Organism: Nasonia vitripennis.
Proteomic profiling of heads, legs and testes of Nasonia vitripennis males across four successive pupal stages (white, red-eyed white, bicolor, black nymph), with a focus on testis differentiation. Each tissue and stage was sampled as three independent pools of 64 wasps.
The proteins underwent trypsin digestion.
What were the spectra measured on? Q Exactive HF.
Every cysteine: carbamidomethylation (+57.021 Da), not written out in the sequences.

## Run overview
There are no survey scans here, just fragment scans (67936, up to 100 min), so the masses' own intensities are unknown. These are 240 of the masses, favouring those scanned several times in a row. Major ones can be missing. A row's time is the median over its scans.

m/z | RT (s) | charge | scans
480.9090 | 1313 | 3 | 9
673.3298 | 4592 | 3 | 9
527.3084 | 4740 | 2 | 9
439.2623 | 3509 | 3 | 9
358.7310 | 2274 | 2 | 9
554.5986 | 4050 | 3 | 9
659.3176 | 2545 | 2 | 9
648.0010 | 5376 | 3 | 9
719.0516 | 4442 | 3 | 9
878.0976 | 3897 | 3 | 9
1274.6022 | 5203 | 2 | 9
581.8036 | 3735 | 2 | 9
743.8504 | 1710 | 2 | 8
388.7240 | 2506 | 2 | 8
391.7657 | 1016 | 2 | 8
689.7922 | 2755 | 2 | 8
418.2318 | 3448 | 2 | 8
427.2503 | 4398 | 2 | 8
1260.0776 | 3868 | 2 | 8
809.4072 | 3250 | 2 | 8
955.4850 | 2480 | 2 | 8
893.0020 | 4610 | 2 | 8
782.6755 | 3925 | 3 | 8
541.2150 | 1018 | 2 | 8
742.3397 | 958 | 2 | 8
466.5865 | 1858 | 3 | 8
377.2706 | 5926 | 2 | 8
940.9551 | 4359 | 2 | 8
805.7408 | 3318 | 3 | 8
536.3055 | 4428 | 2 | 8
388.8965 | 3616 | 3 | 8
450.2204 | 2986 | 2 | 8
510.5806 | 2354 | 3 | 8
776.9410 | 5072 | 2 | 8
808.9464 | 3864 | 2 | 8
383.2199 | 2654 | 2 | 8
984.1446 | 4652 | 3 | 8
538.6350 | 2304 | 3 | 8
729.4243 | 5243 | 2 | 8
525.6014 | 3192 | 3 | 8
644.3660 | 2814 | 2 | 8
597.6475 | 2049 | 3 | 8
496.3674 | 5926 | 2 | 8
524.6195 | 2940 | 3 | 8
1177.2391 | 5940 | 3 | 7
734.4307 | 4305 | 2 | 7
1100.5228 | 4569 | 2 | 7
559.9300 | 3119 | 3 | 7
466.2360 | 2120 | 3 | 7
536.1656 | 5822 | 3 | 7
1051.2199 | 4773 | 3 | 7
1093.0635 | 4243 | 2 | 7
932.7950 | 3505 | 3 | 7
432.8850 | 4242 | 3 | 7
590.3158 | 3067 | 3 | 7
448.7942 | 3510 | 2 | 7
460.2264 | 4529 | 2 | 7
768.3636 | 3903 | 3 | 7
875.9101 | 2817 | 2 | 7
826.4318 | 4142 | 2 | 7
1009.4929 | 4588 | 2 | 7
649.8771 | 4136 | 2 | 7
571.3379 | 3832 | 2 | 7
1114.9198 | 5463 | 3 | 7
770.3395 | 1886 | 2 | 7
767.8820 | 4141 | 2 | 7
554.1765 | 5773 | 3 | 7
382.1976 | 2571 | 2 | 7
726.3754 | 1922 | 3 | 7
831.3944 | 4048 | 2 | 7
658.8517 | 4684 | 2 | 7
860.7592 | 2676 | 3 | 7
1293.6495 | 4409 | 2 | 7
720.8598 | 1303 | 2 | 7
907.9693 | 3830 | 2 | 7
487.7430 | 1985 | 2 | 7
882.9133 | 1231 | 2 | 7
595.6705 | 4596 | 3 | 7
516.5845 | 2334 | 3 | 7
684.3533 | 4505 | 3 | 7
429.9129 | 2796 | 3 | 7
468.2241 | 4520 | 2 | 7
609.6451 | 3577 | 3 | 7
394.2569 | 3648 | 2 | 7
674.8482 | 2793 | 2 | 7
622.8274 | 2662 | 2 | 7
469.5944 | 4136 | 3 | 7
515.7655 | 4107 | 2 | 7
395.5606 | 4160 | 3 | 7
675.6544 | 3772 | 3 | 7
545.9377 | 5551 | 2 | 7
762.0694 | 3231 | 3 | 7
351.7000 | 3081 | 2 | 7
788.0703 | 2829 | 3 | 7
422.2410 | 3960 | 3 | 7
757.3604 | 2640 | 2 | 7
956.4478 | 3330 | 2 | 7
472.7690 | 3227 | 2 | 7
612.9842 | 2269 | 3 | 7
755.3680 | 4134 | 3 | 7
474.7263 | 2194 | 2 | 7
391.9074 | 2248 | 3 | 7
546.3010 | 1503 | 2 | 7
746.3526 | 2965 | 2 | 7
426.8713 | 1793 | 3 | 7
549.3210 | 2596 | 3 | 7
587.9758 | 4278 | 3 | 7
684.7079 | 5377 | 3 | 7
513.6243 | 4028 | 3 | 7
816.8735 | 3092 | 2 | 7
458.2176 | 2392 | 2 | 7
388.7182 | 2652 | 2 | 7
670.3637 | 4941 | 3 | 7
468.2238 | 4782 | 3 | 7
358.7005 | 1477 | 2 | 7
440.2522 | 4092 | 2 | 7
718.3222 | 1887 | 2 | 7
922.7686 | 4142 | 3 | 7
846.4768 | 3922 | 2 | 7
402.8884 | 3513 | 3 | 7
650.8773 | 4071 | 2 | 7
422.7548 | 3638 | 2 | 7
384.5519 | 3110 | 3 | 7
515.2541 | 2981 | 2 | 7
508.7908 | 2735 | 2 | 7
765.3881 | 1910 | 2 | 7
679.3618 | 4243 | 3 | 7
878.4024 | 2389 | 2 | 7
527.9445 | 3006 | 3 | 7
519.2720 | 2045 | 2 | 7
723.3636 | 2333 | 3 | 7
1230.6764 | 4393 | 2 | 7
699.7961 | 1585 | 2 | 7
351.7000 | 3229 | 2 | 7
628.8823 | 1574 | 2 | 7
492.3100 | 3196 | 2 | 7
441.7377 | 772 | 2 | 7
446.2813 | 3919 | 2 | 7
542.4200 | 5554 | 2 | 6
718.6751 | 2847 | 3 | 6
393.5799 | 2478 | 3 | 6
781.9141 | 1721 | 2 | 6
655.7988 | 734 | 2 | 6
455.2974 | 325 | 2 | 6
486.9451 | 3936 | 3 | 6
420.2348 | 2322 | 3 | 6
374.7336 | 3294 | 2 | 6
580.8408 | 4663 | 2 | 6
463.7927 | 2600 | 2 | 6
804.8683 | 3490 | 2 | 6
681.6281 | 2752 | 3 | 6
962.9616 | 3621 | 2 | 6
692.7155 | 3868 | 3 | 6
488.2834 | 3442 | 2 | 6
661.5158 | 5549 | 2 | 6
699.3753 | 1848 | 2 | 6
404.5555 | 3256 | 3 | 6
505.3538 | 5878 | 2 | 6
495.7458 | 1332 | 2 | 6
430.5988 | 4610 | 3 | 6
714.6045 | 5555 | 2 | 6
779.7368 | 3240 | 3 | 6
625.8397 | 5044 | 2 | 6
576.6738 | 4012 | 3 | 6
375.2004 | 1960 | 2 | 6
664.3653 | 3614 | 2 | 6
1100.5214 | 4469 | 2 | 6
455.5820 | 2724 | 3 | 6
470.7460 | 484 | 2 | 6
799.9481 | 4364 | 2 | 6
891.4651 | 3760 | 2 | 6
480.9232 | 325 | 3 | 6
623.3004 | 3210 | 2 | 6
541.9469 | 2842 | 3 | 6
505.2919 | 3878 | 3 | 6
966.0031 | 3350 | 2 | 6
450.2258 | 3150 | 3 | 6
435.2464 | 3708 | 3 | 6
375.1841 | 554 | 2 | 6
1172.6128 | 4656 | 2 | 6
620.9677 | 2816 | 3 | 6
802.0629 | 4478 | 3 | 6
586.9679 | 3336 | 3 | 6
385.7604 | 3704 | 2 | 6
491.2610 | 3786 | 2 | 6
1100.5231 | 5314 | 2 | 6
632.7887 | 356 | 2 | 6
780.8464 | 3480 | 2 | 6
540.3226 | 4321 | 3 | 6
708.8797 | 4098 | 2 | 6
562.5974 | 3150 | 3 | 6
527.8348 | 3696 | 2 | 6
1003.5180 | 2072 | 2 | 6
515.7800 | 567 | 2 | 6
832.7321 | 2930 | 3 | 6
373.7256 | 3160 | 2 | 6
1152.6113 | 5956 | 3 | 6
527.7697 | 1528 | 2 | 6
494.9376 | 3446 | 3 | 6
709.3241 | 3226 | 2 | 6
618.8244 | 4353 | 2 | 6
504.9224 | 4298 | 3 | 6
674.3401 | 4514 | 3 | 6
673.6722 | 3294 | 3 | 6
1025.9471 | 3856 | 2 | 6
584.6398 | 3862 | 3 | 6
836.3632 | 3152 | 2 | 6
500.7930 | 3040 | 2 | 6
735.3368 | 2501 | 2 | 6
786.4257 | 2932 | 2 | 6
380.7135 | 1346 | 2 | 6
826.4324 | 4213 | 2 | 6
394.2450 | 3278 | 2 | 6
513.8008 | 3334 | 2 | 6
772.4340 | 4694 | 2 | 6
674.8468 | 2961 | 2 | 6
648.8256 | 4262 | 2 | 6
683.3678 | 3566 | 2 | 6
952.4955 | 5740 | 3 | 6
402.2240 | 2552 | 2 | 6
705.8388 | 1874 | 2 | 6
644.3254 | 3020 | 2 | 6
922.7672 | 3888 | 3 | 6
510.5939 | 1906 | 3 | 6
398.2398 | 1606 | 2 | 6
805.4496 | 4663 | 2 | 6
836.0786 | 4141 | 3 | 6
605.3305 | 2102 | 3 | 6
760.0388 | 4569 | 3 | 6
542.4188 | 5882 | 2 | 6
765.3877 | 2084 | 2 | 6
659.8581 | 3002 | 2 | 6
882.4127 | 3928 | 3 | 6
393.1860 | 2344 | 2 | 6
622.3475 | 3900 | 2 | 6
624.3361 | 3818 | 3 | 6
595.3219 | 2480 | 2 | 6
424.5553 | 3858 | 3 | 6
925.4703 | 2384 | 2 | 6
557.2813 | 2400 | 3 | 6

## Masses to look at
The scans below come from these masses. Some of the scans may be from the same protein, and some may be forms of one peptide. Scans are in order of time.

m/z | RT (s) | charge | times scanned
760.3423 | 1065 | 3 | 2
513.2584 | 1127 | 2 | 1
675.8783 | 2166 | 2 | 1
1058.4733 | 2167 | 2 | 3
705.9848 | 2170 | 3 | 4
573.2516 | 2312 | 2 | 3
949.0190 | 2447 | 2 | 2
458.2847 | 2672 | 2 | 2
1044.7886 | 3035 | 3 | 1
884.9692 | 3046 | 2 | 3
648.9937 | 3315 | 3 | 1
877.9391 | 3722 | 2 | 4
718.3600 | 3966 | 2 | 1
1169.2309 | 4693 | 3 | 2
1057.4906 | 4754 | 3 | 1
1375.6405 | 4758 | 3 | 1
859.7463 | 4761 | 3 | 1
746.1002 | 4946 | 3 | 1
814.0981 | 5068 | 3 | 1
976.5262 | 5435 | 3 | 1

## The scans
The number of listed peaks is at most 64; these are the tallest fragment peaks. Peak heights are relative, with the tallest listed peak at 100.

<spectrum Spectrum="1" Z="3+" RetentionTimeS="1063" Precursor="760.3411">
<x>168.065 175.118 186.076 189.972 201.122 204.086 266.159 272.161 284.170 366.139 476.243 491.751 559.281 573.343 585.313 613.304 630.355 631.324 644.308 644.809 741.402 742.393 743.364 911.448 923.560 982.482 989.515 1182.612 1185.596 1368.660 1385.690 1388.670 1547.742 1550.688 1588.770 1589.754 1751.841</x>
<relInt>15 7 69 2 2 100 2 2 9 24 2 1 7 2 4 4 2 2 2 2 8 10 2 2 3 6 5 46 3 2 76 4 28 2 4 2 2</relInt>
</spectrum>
Leading candidate: no peptide assigned

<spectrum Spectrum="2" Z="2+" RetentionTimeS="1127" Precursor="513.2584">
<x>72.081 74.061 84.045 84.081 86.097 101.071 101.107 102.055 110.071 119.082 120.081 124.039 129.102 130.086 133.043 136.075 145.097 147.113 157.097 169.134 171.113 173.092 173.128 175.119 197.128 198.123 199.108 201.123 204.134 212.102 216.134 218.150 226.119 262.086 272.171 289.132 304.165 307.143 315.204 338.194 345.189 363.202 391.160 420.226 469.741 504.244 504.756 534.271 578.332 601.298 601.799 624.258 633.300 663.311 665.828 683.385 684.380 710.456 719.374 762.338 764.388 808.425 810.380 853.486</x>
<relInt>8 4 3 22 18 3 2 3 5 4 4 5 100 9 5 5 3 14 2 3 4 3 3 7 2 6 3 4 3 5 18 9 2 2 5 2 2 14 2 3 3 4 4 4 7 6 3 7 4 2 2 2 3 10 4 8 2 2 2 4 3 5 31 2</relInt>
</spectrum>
Leading candidate: SKFENLCK [99%]
Protein: Heat shock protein 83 (A0A7M7GKI1)
Peak annotations: 147.113 y(1); 307.143 y(2); 420.226 y(3); 534.271 y(4); 663.311 y(5); 810.380 y(6); 469.741 y(7)^2+; 216.134 b(2); 363.202 b(3); 719.374 b(6); 129.102 y(1)-18; 130.086 y(1)-17; 289.132 y(2)-18; 198.123 b(2)-18; 199.108 b(2)-17; 345.189 b(3)-18; 391.160 internal-FEN; 504.244 internal-FENL; 84.045 immonium E-18; 84.081 immonium K-17; 86.097 immonium L/I; 101.107 immonium K; 102.055 immonium E; 120.081 immonium F; 133.043 immonium C(cam)

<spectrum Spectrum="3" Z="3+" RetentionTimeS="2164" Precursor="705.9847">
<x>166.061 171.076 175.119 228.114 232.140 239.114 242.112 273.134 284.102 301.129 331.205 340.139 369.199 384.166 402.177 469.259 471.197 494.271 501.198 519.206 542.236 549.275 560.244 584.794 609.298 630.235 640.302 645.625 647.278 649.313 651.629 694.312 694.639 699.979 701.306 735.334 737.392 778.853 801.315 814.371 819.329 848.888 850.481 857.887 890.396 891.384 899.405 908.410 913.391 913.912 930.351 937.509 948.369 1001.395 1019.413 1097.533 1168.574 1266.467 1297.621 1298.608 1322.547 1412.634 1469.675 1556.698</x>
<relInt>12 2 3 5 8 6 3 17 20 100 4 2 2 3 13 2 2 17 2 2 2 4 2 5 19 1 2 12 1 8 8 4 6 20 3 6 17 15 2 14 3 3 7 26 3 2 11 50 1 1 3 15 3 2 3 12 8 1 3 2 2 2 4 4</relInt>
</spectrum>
Leading candidate: YHTSASGDEACSLKDYVGR [99%]
Protein: Heat shock protein 83 (A0A7M7GKI1)
Peak annotations: 175.119 y(1); 232.140 y(2); 331.205 y(3); 494.271 y(4); 609.298 y(5); 737.392 y(6); 369.199 y(6)^2+; 850.481 y(7); 937.509 y(8); 469.259 y(8)^2+; 1097.533 y(9); 549.275 y(9)^2+; 1168.574 y(10); 584.794 y(10)^2+; 1297.621 y(11); 649.313 y(11)^2+; 1412.634 y(12); 1469.675 y(13); 735.334 y(13)^2+; 1556.698 y(14); 778.853 y(14)^2+; 814.371 y(15)^2+; 857.887 y(16)^2+; 908.410 y(17)^2+; 651.629 y(18)^3+; 301.129 b(2); 402.177 b(3); 560.244 b(5); 647.278 b(6); 819.329 b(8); 948.369 b(9); 1019.413 b(10); 1266.467 b(12); 640.302 y(11)-18^2+; 848.888 y(16)-18^2+; 899.405 y(17)-18^2+; 384.166 b(3)-18; 471.197 b(4)-18; 542.236 b(5)-18; 801.315 b(8)-18; 930.351 b(9)-18; 1001.395 b(10)-18; 501.198 b(10)-18^2+; 273.134 a(2); 699.979 precursor-18^3+; 239.114 internal-HT

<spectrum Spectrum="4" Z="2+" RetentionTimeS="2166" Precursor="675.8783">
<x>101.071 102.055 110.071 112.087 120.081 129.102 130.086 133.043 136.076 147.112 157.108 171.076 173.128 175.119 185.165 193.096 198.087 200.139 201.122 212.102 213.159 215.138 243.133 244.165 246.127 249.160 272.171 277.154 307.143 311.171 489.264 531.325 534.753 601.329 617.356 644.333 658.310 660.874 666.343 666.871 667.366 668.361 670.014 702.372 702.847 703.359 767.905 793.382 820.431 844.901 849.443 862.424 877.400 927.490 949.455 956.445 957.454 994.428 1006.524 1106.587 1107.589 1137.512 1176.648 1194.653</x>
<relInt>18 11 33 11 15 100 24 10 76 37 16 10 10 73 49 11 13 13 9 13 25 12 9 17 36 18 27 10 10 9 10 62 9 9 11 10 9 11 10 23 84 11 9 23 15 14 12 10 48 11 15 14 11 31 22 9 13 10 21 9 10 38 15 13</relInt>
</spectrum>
Leading candidate: RGPSPLPDSVVAR [90%]
Protein: Sulfatase N-terminal domain-containing protein (A0A7M6UCQ7)
Peak annotations: 175.119 y(1); 531.325 y(5); 1194.653 y(12); 820.431 b(8); 1006.524 b(10); 1176.648 b(12); 157.108 y(1)-18; 666.871 precursor-18^2+; 667.366 precursor-17^2+; 112.087 immonium R-17

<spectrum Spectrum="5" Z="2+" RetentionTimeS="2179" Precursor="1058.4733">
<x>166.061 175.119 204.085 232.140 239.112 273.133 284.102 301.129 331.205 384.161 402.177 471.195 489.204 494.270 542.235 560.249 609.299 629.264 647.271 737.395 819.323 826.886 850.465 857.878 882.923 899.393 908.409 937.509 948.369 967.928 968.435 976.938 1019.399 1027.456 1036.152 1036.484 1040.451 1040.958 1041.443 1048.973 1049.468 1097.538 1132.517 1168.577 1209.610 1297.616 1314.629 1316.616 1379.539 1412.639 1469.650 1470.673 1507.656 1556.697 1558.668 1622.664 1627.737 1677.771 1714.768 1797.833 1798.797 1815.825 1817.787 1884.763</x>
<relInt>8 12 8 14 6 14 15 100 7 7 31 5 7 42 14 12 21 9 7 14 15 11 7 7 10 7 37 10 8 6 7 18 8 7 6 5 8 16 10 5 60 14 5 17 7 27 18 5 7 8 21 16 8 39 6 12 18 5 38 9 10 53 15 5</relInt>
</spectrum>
The same neutral mass as scan 3, in a different charge state and at about the same time. Shared peaks include scan 3's y(9), y(10), y(11), y(12), y(13), y(14), y(16)^2+ and y(17)^2+.
Leading candidate: YHTSASGDEACSLKDYVGR [99%]
Protein: Heat shock protein 83 (A0A7M7GKI1)
Peak annotations: 175.119 y(1); 232.140 y(2); 331.205 y(3); 494.270 y(4); 609.299 y(5); 737.395 y(6); 937.509 y(8); 1097.538 y(9); 1168.577 y(10); 1297.616 y(11); 1412.639 y(12); 1469.650 y(13); 1556.697 y(14); 1627.737 y(15); 1714.768 y(16); 857.878 y(16)^2+; 1815.825 y(17); 908.409 y(17)^2+; 976.938 y(18)^2+; 301.129 b(2); 402.177 b(3); 489.204 b(4); 560.249 b(5); 647.271 b(6); 819.323 b(8); 948.369 b(9); 1019.399 b(10); 1379.539 b(13); 1507.656 b(14); 1622.664 b(15); 1798.797 y(17)-17; 967.928 y(18)-18^2+; 968.435 y(18)-17^2+; 384.161 b(3)-18; 471.195 b(4)-18; 542.235 b(5)-18; 629.264 b(6)-18; 273.133 a(2); 1049.468 precursor-18^2+; 239.112 internal-HT

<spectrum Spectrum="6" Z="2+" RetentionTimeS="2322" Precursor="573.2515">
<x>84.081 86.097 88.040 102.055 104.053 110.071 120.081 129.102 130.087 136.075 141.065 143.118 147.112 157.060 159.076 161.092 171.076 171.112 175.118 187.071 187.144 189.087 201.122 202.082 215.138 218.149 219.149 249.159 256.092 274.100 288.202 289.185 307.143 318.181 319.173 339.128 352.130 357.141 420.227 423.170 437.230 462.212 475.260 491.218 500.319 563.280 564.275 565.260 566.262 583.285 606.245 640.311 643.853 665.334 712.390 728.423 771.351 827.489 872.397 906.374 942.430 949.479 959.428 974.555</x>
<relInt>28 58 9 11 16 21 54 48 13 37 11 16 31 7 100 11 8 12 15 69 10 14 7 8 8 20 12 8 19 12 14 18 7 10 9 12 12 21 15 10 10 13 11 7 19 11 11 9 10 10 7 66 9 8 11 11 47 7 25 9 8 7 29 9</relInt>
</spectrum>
Leading candidate: DASTMGYMAAK [99%]
Protein: Heat shock protein 83 (A0A7M7GKI1)
Peak annotations: 147.112 y(1); 218.149 y(2); 289.185 y(3); 420.227 y(4); 583.285 y(5); 640.311 y(6); 771.351 y(7); 872.397 y(8); 959.428 y(9); 187.071 b(2); 274.100 b(3); 129.102 y(1)-18; 130.087 y(1)-17; 201.122 y(2)-17; 566.262 y(5)-17; 256.092 b(3)-18; 357.141 b(4)-18; 88.040 a(1); 159.076 a(2); 161.092 internal-ST-28; 171.076 internal-ST-18; 189.087 internal-ST; 352.130 internal-MGY; 423.170 internal-GYMA; 84.081 immonium K-17; 104.053 immonium M; 136.075 immonium Y

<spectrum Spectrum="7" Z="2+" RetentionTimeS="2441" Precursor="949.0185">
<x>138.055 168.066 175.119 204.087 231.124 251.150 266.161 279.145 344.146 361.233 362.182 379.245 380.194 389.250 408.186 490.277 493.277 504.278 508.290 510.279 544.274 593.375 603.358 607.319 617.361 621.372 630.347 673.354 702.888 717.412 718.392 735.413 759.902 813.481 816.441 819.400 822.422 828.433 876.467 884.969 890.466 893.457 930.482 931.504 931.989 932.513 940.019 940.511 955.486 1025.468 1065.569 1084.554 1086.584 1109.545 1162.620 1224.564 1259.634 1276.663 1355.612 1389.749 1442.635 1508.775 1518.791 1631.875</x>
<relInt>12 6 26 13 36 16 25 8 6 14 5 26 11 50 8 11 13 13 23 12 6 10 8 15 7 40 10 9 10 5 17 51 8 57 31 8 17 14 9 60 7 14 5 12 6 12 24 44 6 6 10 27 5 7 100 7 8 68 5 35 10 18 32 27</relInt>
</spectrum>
Leading candidate: KHLEINPDHPVIDTLR [99%]
Protein: Heat shock protein 83 (A0A7M7GKI1)
Peak annotations: 175.119 y(1); 389.250 y(3); 504.278 y(4); 617.361 y(5); 813.481 y(7); 1065.569 y(9); 1162.620 y(10); 1276.663 y(11); 1389.749 y(12); 1518.791 y(13); 759.902 y(13)^2+; 1631.875 y(14); 816.441 y(14)^2+; 884.969 y(15)^2+; 266.161 b(2); 379.245 b(3); 508.290 b(4); 621.372 b(5); 735.413 b(6); 1084.554 b(9); 1508.775 b(13); 1259.634 y(11)-17; 361.233 b(3)-18; 490.277 b(4)-18; 603.358 b(5)-18; 718.392 b(6)-17; 593.375 a(5); 940.019 precursor-18^2+; 940.511 precursor-17^2+; 251.150 internal-HL; 362.182 internal-HLE-18; 380.194 internal-HLE; 493.277 internal-HLEI

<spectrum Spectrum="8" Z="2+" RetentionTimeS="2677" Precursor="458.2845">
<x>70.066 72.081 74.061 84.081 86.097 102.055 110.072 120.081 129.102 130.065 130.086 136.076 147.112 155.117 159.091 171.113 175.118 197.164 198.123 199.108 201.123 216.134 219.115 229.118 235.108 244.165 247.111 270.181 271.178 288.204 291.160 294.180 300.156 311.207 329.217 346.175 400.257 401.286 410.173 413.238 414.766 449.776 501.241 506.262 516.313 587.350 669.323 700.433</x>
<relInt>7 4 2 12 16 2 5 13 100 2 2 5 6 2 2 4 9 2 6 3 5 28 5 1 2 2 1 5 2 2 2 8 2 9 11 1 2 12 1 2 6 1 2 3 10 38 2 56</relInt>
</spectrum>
Leading candidate: SKLADLLR [99%]
Protein: Heat shock protein 83 (A0A7M7GKI1)
Peak annotations: 175.118 y(1); 288.204 y(2); 401.286 y(3); 516.313 y(4); 587.350 y(5); 294.180 y(5)^2+; 700.433 y(6); 414.766 y(7)^2+; 216.134 b(2); 329.217 b(3); 400.257 b(4); 271.178 y(2)-17; 198.123 b(2)-18; 199.108 b(2)-17; 311.207 b(3)-18; 449.776 precursor-17^2+; 201.123 internal-DL-28; 229.118 internal-DL; 300.156 internal-LAD; 413.238 internal-LADL; 84.081 immonium K-17; 86.097 immonium L/I

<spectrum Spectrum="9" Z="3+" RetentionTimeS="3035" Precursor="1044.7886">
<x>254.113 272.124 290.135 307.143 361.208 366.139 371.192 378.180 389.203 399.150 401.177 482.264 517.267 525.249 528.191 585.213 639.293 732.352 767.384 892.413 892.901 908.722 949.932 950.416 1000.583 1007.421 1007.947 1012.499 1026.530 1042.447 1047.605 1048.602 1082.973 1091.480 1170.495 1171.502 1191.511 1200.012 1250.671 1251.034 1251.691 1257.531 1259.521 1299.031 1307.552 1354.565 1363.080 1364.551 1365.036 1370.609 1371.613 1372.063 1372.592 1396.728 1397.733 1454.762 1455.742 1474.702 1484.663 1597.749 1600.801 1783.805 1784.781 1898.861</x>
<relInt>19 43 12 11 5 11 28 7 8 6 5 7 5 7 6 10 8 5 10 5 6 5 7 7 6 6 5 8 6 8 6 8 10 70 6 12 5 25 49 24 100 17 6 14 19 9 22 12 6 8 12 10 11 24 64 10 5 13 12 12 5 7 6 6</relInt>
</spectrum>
Leading candidate: STTVQNTGCPADDADLNLSQCDKNFACK picked at isotope +2 [98%]
Protein: Sulfatase N-terminal domain-containing protein (A0A7M6UCQ7)
Peak annotations: 307.143 y(2); 378.180 y(3); 525.249 y(4); 639.293 y(5); 767.384 y(6); 1042.447 y(8); 1170.495 y(9); 1257.531 y(10); 1370.609 y(11); 1484.663 y(12); 1597.749 y(13); 1783.805 y(15); 892.413 y(15)^2+; 1898.861 y(16); 949.932 y(16)^2+; 1007.421 y(17)^2+; 1091.480 y(19)^2+; 1171.502 y(20)^2+; 1200.012 y(21)^2+; 1307.552 y(23)^2+; 290.135 b(3); 389.203 b(4); 517.267 b(5); 732.352 b(7); 1082.973 y(19)-17^2+; 1191.511 y(21)-17^2+; 1299.031 y(23)-17^2+; 1363.080 y(24)-17^2+; 272.124 b(3)-18; 371.192 b(4)-18; 361.208 a(4); 399.150 internal-PADD; 401.177 internal-QNTG; 585.213 internal-PADDAD; 1371.613 y(11) iso1

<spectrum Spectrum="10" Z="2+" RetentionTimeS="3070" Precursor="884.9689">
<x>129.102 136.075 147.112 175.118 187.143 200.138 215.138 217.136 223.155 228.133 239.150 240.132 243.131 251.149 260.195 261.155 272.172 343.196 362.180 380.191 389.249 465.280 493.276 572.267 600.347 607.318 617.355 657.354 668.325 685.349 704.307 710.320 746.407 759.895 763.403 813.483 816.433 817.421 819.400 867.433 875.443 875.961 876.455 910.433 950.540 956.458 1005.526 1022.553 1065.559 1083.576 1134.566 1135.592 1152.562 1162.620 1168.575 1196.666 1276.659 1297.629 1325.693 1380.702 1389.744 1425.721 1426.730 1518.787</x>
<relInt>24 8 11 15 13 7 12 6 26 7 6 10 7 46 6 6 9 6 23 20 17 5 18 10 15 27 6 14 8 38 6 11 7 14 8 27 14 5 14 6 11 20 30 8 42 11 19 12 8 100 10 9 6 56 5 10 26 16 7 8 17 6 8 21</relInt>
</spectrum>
Against scan 7, the neutral mass is about 128.10 Da lighter. The peaks in common include scan 7's y(7), y(9), y(10), y(11), y(12), y(13), y(13)^2+ and y(14)^2+. Moved by the same mass: scan 7's b(3) to 251.149 (b(2) here), b(4) to 380.191 (b(3) here), b(5) to 493.276 (b(4) here), b(6) to 607.318 (b(5) here), b(9) to 956.458 (b(8) here).
Leading candidate: HLEINPDHPVIDTLR [99%]
Protein: Heat shock protein 83 (A0A7M7GKI1)
Peak annotations: 175.118 y(1); 389.249 y(3); 617.355 y(5); 813.483 y(7); 950.540 y(8); 1065.559 y(9); 1162.620 y(10); 1276.659 y(11); 1389.744 y(12); 1518.787 y(13); 759.895 y(13)^2+; 816.433 y(14)^2+; 251.149 b(2); 380.191 b(3); 493.276 b(4); 607.318 b(5); 819.400 b(7); 956.458 b(8); 362.180 b(3)-18; 1134.566 b(10)-18; 223.155 a(2); 465.280 a(4); 875.961 precursor-18^2+; 876.455 precursor-17^2+; 187.143 internal-TL-28; 200.138 internal-IN-28; 215.138 internal-TL; 228.133 internal-IN; 243.131 internal-LE
Probably mixed in: KGEQEIPGLTDTNIPR/2 at m/z 884.46, with 272.172 y(2); 572.267 b(5); 600.347 y(5); 685.349 b(6); 1083.576 y(10); 1168.575 b(11); 1196.666 y(11)

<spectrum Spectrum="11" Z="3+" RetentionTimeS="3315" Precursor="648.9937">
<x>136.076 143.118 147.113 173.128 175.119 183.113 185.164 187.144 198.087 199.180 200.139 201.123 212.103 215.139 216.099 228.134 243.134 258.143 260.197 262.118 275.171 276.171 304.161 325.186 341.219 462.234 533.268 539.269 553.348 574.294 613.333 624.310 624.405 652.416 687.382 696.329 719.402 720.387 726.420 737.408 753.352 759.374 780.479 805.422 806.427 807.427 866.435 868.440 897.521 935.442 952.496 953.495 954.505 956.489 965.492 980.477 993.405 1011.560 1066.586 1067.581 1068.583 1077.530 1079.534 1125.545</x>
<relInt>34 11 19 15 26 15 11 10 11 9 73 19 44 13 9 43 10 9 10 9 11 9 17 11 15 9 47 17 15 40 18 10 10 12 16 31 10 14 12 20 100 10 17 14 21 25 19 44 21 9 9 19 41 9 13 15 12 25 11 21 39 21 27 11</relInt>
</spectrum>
Leading candidate: FKGQYLMPNIGYGSNQK [99%]
Protein: 60S ribosomal protein L32 (100115795, K7J204)
Peak annotations: 147.113 y(1); 275.171 y(2); 533.268 y(5); 696.329 y(6); 753.352 y(7); 866.435 y(8); 980.477 y(9); 1077.530 y(10); 539.269 y(10)^2+; 276.171 b(2); 624.310 b(5); 868.440 b(7); 965.492 b(8); 1079.534 b(9); 258.143 y(2)-17; 325.186 internal-PNI; 462.234 internal-GQYL; 136.076 immonium Y

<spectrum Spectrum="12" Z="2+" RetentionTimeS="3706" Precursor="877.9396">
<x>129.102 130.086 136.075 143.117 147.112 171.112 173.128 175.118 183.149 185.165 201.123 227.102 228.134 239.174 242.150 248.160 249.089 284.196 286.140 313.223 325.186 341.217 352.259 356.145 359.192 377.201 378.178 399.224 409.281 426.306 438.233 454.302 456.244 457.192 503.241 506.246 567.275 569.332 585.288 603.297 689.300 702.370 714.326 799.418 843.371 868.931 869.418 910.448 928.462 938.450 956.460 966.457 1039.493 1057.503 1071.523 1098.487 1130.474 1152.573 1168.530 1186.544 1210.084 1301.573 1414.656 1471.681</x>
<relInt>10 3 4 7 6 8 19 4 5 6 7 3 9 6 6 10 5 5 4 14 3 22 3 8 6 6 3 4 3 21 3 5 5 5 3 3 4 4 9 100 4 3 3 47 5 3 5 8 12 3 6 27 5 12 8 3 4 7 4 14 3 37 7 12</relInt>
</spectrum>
Leading candidate: LGLGIDEEEPVPEETK [99%]
Protein: Heat shock protein 83 (A0A7M7GKI1)
Peak annotations: 147.112 y(1); 248.160 y(2); 377.201 y(3); 506.246 y(4); 603.297 y(5); 702.370 y(6); 799.418 y(7); 928.462 y(8); 1057.503 y(9); 1186.544 y(10); 1301.573 y(11); 1414.656 y(12); 1471.681 y(13); 171.112 b(2); 284.196 b(3); 341.217 b(4); 454.302 b(5); 569.332 b(6); 956.460 b(9); 1152.573 b(11); 129.102 y(1)-18; 130.086 y(1)-17; 359.192 y(3)-18; 585.288 y(5)-18; 910.448 y(8)-18; 1039.493 y(9)-18; 1168.530 y(10)-18; 938.450 b(9)-18; 143.117 a(2); 313.223 a(4); 426.306 a(5); 868.931 precursor-18^2+; 869.418 precursor-17^2+; 227.102 internal-EP; 228.134 internal-GLG; 286.140 internal-GID; 356.145 internal-EEP; 399.224 internal-LGID; 457.192 internal-PEET

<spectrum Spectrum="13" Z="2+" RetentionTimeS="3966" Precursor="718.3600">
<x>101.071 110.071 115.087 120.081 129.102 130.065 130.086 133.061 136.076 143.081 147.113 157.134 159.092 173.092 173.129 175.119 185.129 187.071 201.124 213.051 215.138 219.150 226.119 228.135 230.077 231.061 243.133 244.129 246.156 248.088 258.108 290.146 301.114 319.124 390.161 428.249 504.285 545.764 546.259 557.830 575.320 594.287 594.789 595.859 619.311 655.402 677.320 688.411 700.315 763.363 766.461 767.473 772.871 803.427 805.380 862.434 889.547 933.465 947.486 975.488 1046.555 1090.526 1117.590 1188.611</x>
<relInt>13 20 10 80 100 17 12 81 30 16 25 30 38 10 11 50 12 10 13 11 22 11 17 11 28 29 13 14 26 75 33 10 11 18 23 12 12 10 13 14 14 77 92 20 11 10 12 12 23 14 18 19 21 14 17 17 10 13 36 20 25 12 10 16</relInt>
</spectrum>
Leading candidate: AIKDFLDSGVAADN [99%]
Protein: Short-chain dehydrogenase/reductase 3 (A0A7M7HGA1)
Peak annotations: 133.061 y(1); 248.088 y(2); 319.124 y(3); 390.161 y(4); 546.259 y(6); 185.129 b(2); 428.249 b(4); 575.320 b(5); 688.411 b(6); 803.427 b(7); 947.486 b(9); 1046.555 b(10); 1117.590 b(11); 1188.611 b(12); 230.077 y(2)-18; 231.061 y(2)-17; 301.114 y(3)-18; 157.134 a(2); 226.119 internal-SGV-18; 228.135 internal-GVA; 244.129 internal-SGV; 258.108 internal-AAD; 504.285 internal-IKDF; 120.081 immonium F

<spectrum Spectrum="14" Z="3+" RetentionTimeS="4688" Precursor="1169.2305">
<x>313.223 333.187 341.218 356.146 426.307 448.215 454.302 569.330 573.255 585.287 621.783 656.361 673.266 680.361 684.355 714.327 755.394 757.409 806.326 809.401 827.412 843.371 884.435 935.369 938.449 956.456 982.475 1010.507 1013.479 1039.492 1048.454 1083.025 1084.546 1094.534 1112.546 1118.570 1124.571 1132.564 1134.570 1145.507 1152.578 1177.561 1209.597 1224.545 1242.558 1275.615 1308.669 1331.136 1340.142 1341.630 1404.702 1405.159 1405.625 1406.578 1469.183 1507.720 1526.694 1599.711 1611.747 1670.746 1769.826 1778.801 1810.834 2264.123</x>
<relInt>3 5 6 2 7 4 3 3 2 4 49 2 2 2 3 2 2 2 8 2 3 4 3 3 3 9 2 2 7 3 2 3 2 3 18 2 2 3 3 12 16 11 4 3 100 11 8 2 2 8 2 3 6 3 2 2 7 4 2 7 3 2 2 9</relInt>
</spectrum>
Against scan 12, the neutral mass is about 1750.81 Da heavier. Shared peaks include scan 12's b(4), b(5), b(6), b(9) and b(11).
Leading candidate: LGLGIDEEEPVPEETKVAEEVPPLEGGEDDASR [99%]
Protein: Heat shock protein 83 (A0A7M7GKI1)
Peak annotations: 333.187 y(3); 448.215 y(4); 806.326 y(8); 935.369 y(9); 1048.454 y(10); 1145.507 y(11); 573.255 y(11)^2+; 1242.558 y(12); 621.783 y(12)^2+; 1341.630 y(13); 1599.711 y(15); 1670.746 y(16); 1769.826 y(17); 1177.561 y(22)^2+; 1275.615 y(24)^2+; 1340.142 y(25)^2+; 1469.183 y(27)^2+; 1526.694 y(28)^2+; 1611.747 y(30)^2+; 341.218 b(4); 454.302 b(5); 569.330 b(6); 827.412 b(8); 956.456 b(9); 1152.578 b(11); 1507.720 b(14); 1083.025 b(20)^2+; 2264.123 b(21); 1132.564 b(21)^2+; 1224.545 y(12)-18; 1331.136 y(25)-18^2+; 680.361 b(7)-18; 809.401 b(8)-18; 938.449 b(9)-18; 1134.570 b(11)-18; 313.223 a(4); 426.307 a(5); 356.146 internal-EEP; 585.287 internal-PEETK; 684.355 internal-PEETKV

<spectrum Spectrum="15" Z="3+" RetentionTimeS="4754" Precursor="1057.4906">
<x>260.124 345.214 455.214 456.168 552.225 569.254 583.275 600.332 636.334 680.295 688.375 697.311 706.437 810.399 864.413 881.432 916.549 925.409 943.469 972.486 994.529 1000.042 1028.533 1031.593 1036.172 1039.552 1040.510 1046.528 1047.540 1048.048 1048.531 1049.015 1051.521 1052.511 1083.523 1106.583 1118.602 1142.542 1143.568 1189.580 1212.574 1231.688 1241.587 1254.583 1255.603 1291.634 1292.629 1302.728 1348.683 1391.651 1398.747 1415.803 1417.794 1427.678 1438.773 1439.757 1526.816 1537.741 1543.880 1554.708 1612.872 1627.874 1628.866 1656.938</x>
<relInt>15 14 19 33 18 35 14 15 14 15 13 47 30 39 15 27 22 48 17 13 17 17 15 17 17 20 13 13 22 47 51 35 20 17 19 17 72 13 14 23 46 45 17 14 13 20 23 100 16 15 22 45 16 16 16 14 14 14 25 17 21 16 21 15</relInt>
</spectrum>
Leading candidate: RGFEVVYMTEPIDEYVVQQM(ox)KEYDGK picked at isotope +1 [35%]
Protein: Heat shock protein 83 (A0A7M7GKI1), if the peptide is right
Peak annotations: 1241.587 y(10); 688.375 b(6); 1083.523 b(9); 1212.574 b(10); 1537.741 b(13); 1142.542 b(19)^2+; 1291.634 b(11)-18; 1292.629 b(11)-18 iso1

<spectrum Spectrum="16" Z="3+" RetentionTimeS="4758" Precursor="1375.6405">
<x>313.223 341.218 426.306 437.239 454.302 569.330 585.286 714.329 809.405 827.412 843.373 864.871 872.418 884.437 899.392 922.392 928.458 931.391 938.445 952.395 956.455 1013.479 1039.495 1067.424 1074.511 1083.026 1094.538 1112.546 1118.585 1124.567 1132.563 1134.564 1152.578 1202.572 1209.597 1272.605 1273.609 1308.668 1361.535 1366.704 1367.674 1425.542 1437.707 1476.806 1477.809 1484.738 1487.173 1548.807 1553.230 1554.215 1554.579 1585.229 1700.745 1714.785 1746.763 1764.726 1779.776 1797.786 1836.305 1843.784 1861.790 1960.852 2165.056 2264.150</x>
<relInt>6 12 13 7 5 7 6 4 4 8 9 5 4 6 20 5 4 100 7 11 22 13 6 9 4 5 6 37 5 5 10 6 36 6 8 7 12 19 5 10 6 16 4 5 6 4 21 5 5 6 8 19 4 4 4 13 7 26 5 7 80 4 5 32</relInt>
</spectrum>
Against scan 14, the neutral mass is about 619.23 Da heavier. Recurring here: that scan's b(4), b(5), b(6), b(8), b(9), b(11), b(20)^2+ and b(21)^2+. Shifted by that mass: scan 14's y(3) to 952.395 (y(8) here), y(4) to 1067.424 (y(9) here), y(8) to 1425.542 (y(13) here), y(9) to 1554.579 (y(14) here), y(11) to 1764.726 (y(16) here).
Leading candidate: LGLGIDEEEPVPEETKVAEEVPPLEGGEDDASRM(ox)EEVD [90%]
Protein: Heat shock protein 83 (A0A7M7GKI1)
Peak annotations: 952.395 y(8); 1067.424 y(9); 1425.542 y(13); 1554.579 y(14); 1764.726 y(16); 1861.790 y(17); 931.391 y(17)^2+; 1960.852 y(18); 1487.173 y(27)^2+; 1585.229 y(29)^2+; 1836.305 y(33)^2+; 341.218 b(4); 454.302 b(5); 569.330 b(6); 827.412 b(8); 956.455 b(9); 1152.578 b(11); 2165.056 b(20); 1083.026 b(20)^2+; 1132.563 b(21)^2+; 1797.786 y(17)-64; 1843.784 y(17)-18; 899.392 y(17)-64^2+; 922.392 y(17)-18^2+; 1553.230 y(29)-64^2+; 809.405 b(8)-18; 938.445 b(9)-18; 1134.564 b(11)-18; 1074.511 b(20)-17^2+; 313.223 a(4); 426.306 a(5); 928.458 a(9); 437.239 internal-PPLE; 585.286 internal-PEETK

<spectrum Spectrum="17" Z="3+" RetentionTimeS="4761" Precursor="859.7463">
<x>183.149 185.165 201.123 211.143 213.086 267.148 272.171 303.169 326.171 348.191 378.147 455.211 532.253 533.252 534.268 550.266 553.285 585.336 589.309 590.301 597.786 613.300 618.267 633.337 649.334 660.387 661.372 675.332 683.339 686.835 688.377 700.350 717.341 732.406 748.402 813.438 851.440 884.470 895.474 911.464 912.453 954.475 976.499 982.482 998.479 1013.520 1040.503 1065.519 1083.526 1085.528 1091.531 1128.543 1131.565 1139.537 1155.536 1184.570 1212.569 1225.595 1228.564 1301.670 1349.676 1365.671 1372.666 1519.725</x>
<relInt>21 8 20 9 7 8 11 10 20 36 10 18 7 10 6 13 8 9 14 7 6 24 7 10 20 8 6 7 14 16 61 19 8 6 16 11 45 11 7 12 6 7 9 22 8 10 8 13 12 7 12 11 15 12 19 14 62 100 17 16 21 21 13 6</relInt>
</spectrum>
Leading candidate: RGFEVVYMTEPIDEYVVQQM(ox)K [99%]
Protein: Heat shock protein 83 (A0A7M7GKI1)
Peak annotations: 550.266 y(4); 649.334 y(5); 748.402 y(6); 911.464 y(7); 1040.503 y(8); 1155.536 y(9); 1365.671 y(11); 683.339 y(11)^2+; 589.309 b(5); 688.377 b(6); 851.440 b(7); 982.482 b(8); 1083.526 b(9); 1212.569 b(10); 532.253 y(4)-18; 585.336 y(5)-64; 1091.531 y(9)-64; 1301.670 y(11)-64; 1065.519 b(9)-18; 597.786 b(10)-18^2+; 1519.725 b(13)-18; 660.387 a(6); 1184.570 a(10); 326.171 internal-PID; 455.211 internal-EPID; 717.341 internal-PIDEYV

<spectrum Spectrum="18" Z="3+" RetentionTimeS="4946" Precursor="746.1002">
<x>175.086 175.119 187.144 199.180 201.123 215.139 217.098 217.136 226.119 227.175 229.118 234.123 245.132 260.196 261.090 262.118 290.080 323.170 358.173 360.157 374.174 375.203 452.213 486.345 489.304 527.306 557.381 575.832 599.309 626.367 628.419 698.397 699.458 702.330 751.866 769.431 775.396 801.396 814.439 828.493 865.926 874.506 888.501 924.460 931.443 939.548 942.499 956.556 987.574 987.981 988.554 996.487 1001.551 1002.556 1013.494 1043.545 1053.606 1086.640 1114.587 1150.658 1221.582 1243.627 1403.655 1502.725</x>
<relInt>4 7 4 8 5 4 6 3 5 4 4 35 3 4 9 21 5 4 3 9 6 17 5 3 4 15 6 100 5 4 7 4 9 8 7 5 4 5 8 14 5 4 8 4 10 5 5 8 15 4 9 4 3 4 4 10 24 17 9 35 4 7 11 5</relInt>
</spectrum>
Leading candidate: IKFPSLMAVVPPQEAAAVIVR [99%]
Protein: Short-chain dehydrogenase/reductase 3 (A0A7M7HGA1)
Peak annotations: 175.119 y(1); 486.345 y(4); 557.381 y(5); 628.419 y(6); 699.458 y(7); 828.493 y(8); 956.556 y(9); 1053.606 y(10); 527.306 y(10)^2+; 1150.658 y(11); 575.832 y(11)^2+; 888.501 b(8); 987.574 b(9); 1086.640 b(10); 769.431 b(14)^2+; 201.123 internal-SL; 217.136 internal-LM-28; 226.119 internal-PQ; 245.132 internal-LM; 323.170 internal-PPQ; 452.213 internal-PPQE
Probably mixed in: NFIMEVVCEATQSTHTQIK/3 at m/z 746.03, with 260.196 y(2); 262.118 b(2); 375.203 b(3); 489.304 y(4); 626.367 y(5); 814.439 y(7); 942.499 y(8); 1043.545 y(9); 1114.587 y(10); 1243.627 y(11); 1403.655 y(12); 1502.725 y(13)

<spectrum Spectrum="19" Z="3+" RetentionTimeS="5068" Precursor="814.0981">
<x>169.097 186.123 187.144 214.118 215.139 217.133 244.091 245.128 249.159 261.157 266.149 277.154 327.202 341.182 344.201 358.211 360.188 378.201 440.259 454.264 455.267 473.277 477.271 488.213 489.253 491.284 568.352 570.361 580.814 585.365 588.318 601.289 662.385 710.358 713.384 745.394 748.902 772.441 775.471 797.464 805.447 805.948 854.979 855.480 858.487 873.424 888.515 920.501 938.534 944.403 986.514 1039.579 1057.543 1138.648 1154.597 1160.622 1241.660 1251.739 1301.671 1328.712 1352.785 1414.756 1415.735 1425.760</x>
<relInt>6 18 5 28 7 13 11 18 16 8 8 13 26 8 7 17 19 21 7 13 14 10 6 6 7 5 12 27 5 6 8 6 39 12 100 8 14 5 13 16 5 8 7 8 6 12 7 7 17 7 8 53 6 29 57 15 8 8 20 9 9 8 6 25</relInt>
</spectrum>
Leading candidate: DQPFLMVLAPPAPHEPFIPAPR [99%]
Protein: Sulfatase N-terminal domain-containing protein (A0A7M6UCQ7)
Peak annotations: 440.259 y(4); 797.464 y(7); 1160.622 y(10); 580.814 y(10)^2+; 1328.712 y(12); 1425.760 y(13); 713.384 y(13)^2+; 748.902 y(14)^2+; 805.447 y(15)^2+; 854.979 y(16)^2+; 920.501 y(17)^2+; 244.091 b(2); 488.213 b(4); 601.289 b(5); 266.149 internal-APP; 344.201 internal-LMV; 358.211 internal-PFL; 455.267 internal-PFIP; 489.253 internal-PFLM; 588.318 internal-PFLMV; 805.948 y(15)^2+ iso1; 855.480 y(16)^2+ iso1
Probably mixed in: NVIFPAIYPYFQR/2 at m/z 814.44, with 214.118 b(2); 327.202 b(3); 710.358 y(5); 873.424 y(6); 986.514 y(7); 1057.543 y(8); 1154.597 y(9); 1301.671 y(10); 1414.756 y(11)

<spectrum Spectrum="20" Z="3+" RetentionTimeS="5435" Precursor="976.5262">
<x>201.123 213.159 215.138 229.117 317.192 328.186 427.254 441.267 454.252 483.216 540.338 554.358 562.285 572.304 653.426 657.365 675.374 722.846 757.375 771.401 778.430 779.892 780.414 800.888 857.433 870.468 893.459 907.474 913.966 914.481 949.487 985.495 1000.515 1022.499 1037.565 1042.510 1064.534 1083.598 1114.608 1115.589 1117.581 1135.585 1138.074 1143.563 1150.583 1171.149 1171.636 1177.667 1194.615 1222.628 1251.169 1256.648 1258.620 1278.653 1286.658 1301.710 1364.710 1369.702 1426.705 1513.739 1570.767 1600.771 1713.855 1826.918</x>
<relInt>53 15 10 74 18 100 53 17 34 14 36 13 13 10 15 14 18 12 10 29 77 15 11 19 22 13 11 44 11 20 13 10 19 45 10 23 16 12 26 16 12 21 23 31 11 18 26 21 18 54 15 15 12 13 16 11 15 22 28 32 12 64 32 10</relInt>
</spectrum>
Leading candidate: DLVVLLFETALLSSGFSLDEPQVHAAR [99%]
Protein: Heat shock protein 83 (A0A7M7GKI1)
Peak annotations: 317.192 y(3); 454.252 y(4); 778.430 y(7); 907.474 y(8); 1022.499 y(9); 1135.585 y(10); 1222.628 y(11); 1426.705 y(13); 1513.739 y(14); 757.375 y(14)^2+; 1600.771 y(15); 800.888 y(15)^2+; 1713.855 y(16); 857.433 y(16)^2+; 913.966 y(17)^2+; 949.487 y(18)^2+; 1064.534 y(20)^2+; 1138.074 y(21)^2+; 1194.615 y(22)^2+; 229.117 b(2); 328.186 b(3); 427.254 b(4); 540.338 b(5); 653.426 b(6); 1117.581 y(10)-18; 1083.598 b(10)-18; 201.123 a(2); 213.159 internal-LV

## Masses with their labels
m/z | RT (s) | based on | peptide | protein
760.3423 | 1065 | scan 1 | not assigned | -
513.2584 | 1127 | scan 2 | SKFENLCK | Heat shock protein 83 (A0A7M7GKI1)
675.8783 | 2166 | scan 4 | RGPSPLPDSVVAR | Sulfatase N-terminal domain-containing protein (A0A7M6UCQ7)
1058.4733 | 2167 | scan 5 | YHTSASGDEACSLKDYVGR | Heat shock protein 83 (A0A7M7GKI1)
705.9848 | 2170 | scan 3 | YHTSASGDEACSLKDYVGR | Heat shock protein 83 (A0A7M7GKI1)
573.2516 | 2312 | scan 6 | DASTMGYMAAK | Heat shock protein 83 (A0A7M7GKI1)
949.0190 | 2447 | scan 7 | KHLEINPDHPVIDTLR | Heat shock protein 83 (A0A7M7GKI1)
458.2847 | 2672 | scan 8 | SKLADLLR | Heat shock protein 83 (A0A7M7GKI1)
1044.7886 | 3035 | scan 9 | STTVQNTGCPADDADLNLSQCDKNFACK picked at isotope +2 | Sulfatase N-terminal domain-containing protein (A0A7M6UCQ7)
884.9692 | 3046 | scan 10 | HLEINPDHPVIDTLR | Heat shock protein 83 (A0A7M7GKI1)
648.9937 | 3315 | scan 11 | FKGQYLMPNIGYGSNQK | 60S ribosomal protein L32 (K7J204)
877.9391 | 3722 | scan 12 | LGLGIDEEEPVPEETK | Heat shock protein 83 (A0A7M7GKI1)
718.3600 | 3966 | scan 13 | AIKDFLDSGVAADN | Short-chain dehydrogenase/reductase 3 (A0A7M7HGA1)
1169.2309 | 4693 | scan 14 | LGLGIDEEEPVPEETKVAEEVPPLEGGEDDASR | Heat shock protein 83 (A0A7M7GKI1)
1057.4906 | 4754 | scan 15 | RGFEVVYMTEPIDEYVVQQM(ox)KEYDGK picked at isotope +1 (only a guess) | Heat shock protein 83 (A0A7M7GKI1), if the peptide is right
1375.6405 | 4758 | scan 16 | LGLGIDEEEPVPEETKVAEEVPPLEGGEDDASRM(ox)EEVD | Heat shock protein 83 (A0A7M7GKI1)
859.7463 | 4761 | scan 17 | RGFEVVYMTEPIDEYVVQQM(ox)K | Heat shock protein 83 (A0A7M7GKI1)
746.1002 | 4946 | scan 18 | IKFPSLMAVVPPQEAAAVIVR | Short-chain dehydrogenase/reductase 3 (A0A7M7HGA1)
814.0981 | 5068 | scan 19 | DQPFLMVLAPPAPHEPFIPAPR | Sulfatase N-terminal domain-containing protein (A0A7M6UCQ7)
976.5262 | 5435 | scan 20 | DLVVLLFETALLSSGFSLDEPQVHAAR | Heat shock protein 83 (A0A7M7GKI1)

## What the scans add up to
- Scans 2, 3, 5, 6, 7, 8, 10, 12, 14, 16, 17 and 20: 11 peptides of Heat shock protein 83 (A0A7M7GKI1). These scans cover residues 449-475, 506-526, 558-565, 613-639, 653-679 and 686-723 of its 723 residues. Scan 15 may belong here too.
- Scans 4, 9 and 19: 3 peptides of Sulfatase N-terminal domain-containing protein (A0A7M6UCQ7). These scans cover residues 198-219, 249-261 and 390-417 of its 501 residues.
- Scans 13 and 18: 2 peptides of Short-chain dehydrogenase/reductase 3 (A0A7M7HGA1). These scans cover residues 253-273 and 305-318 of its 318 residues.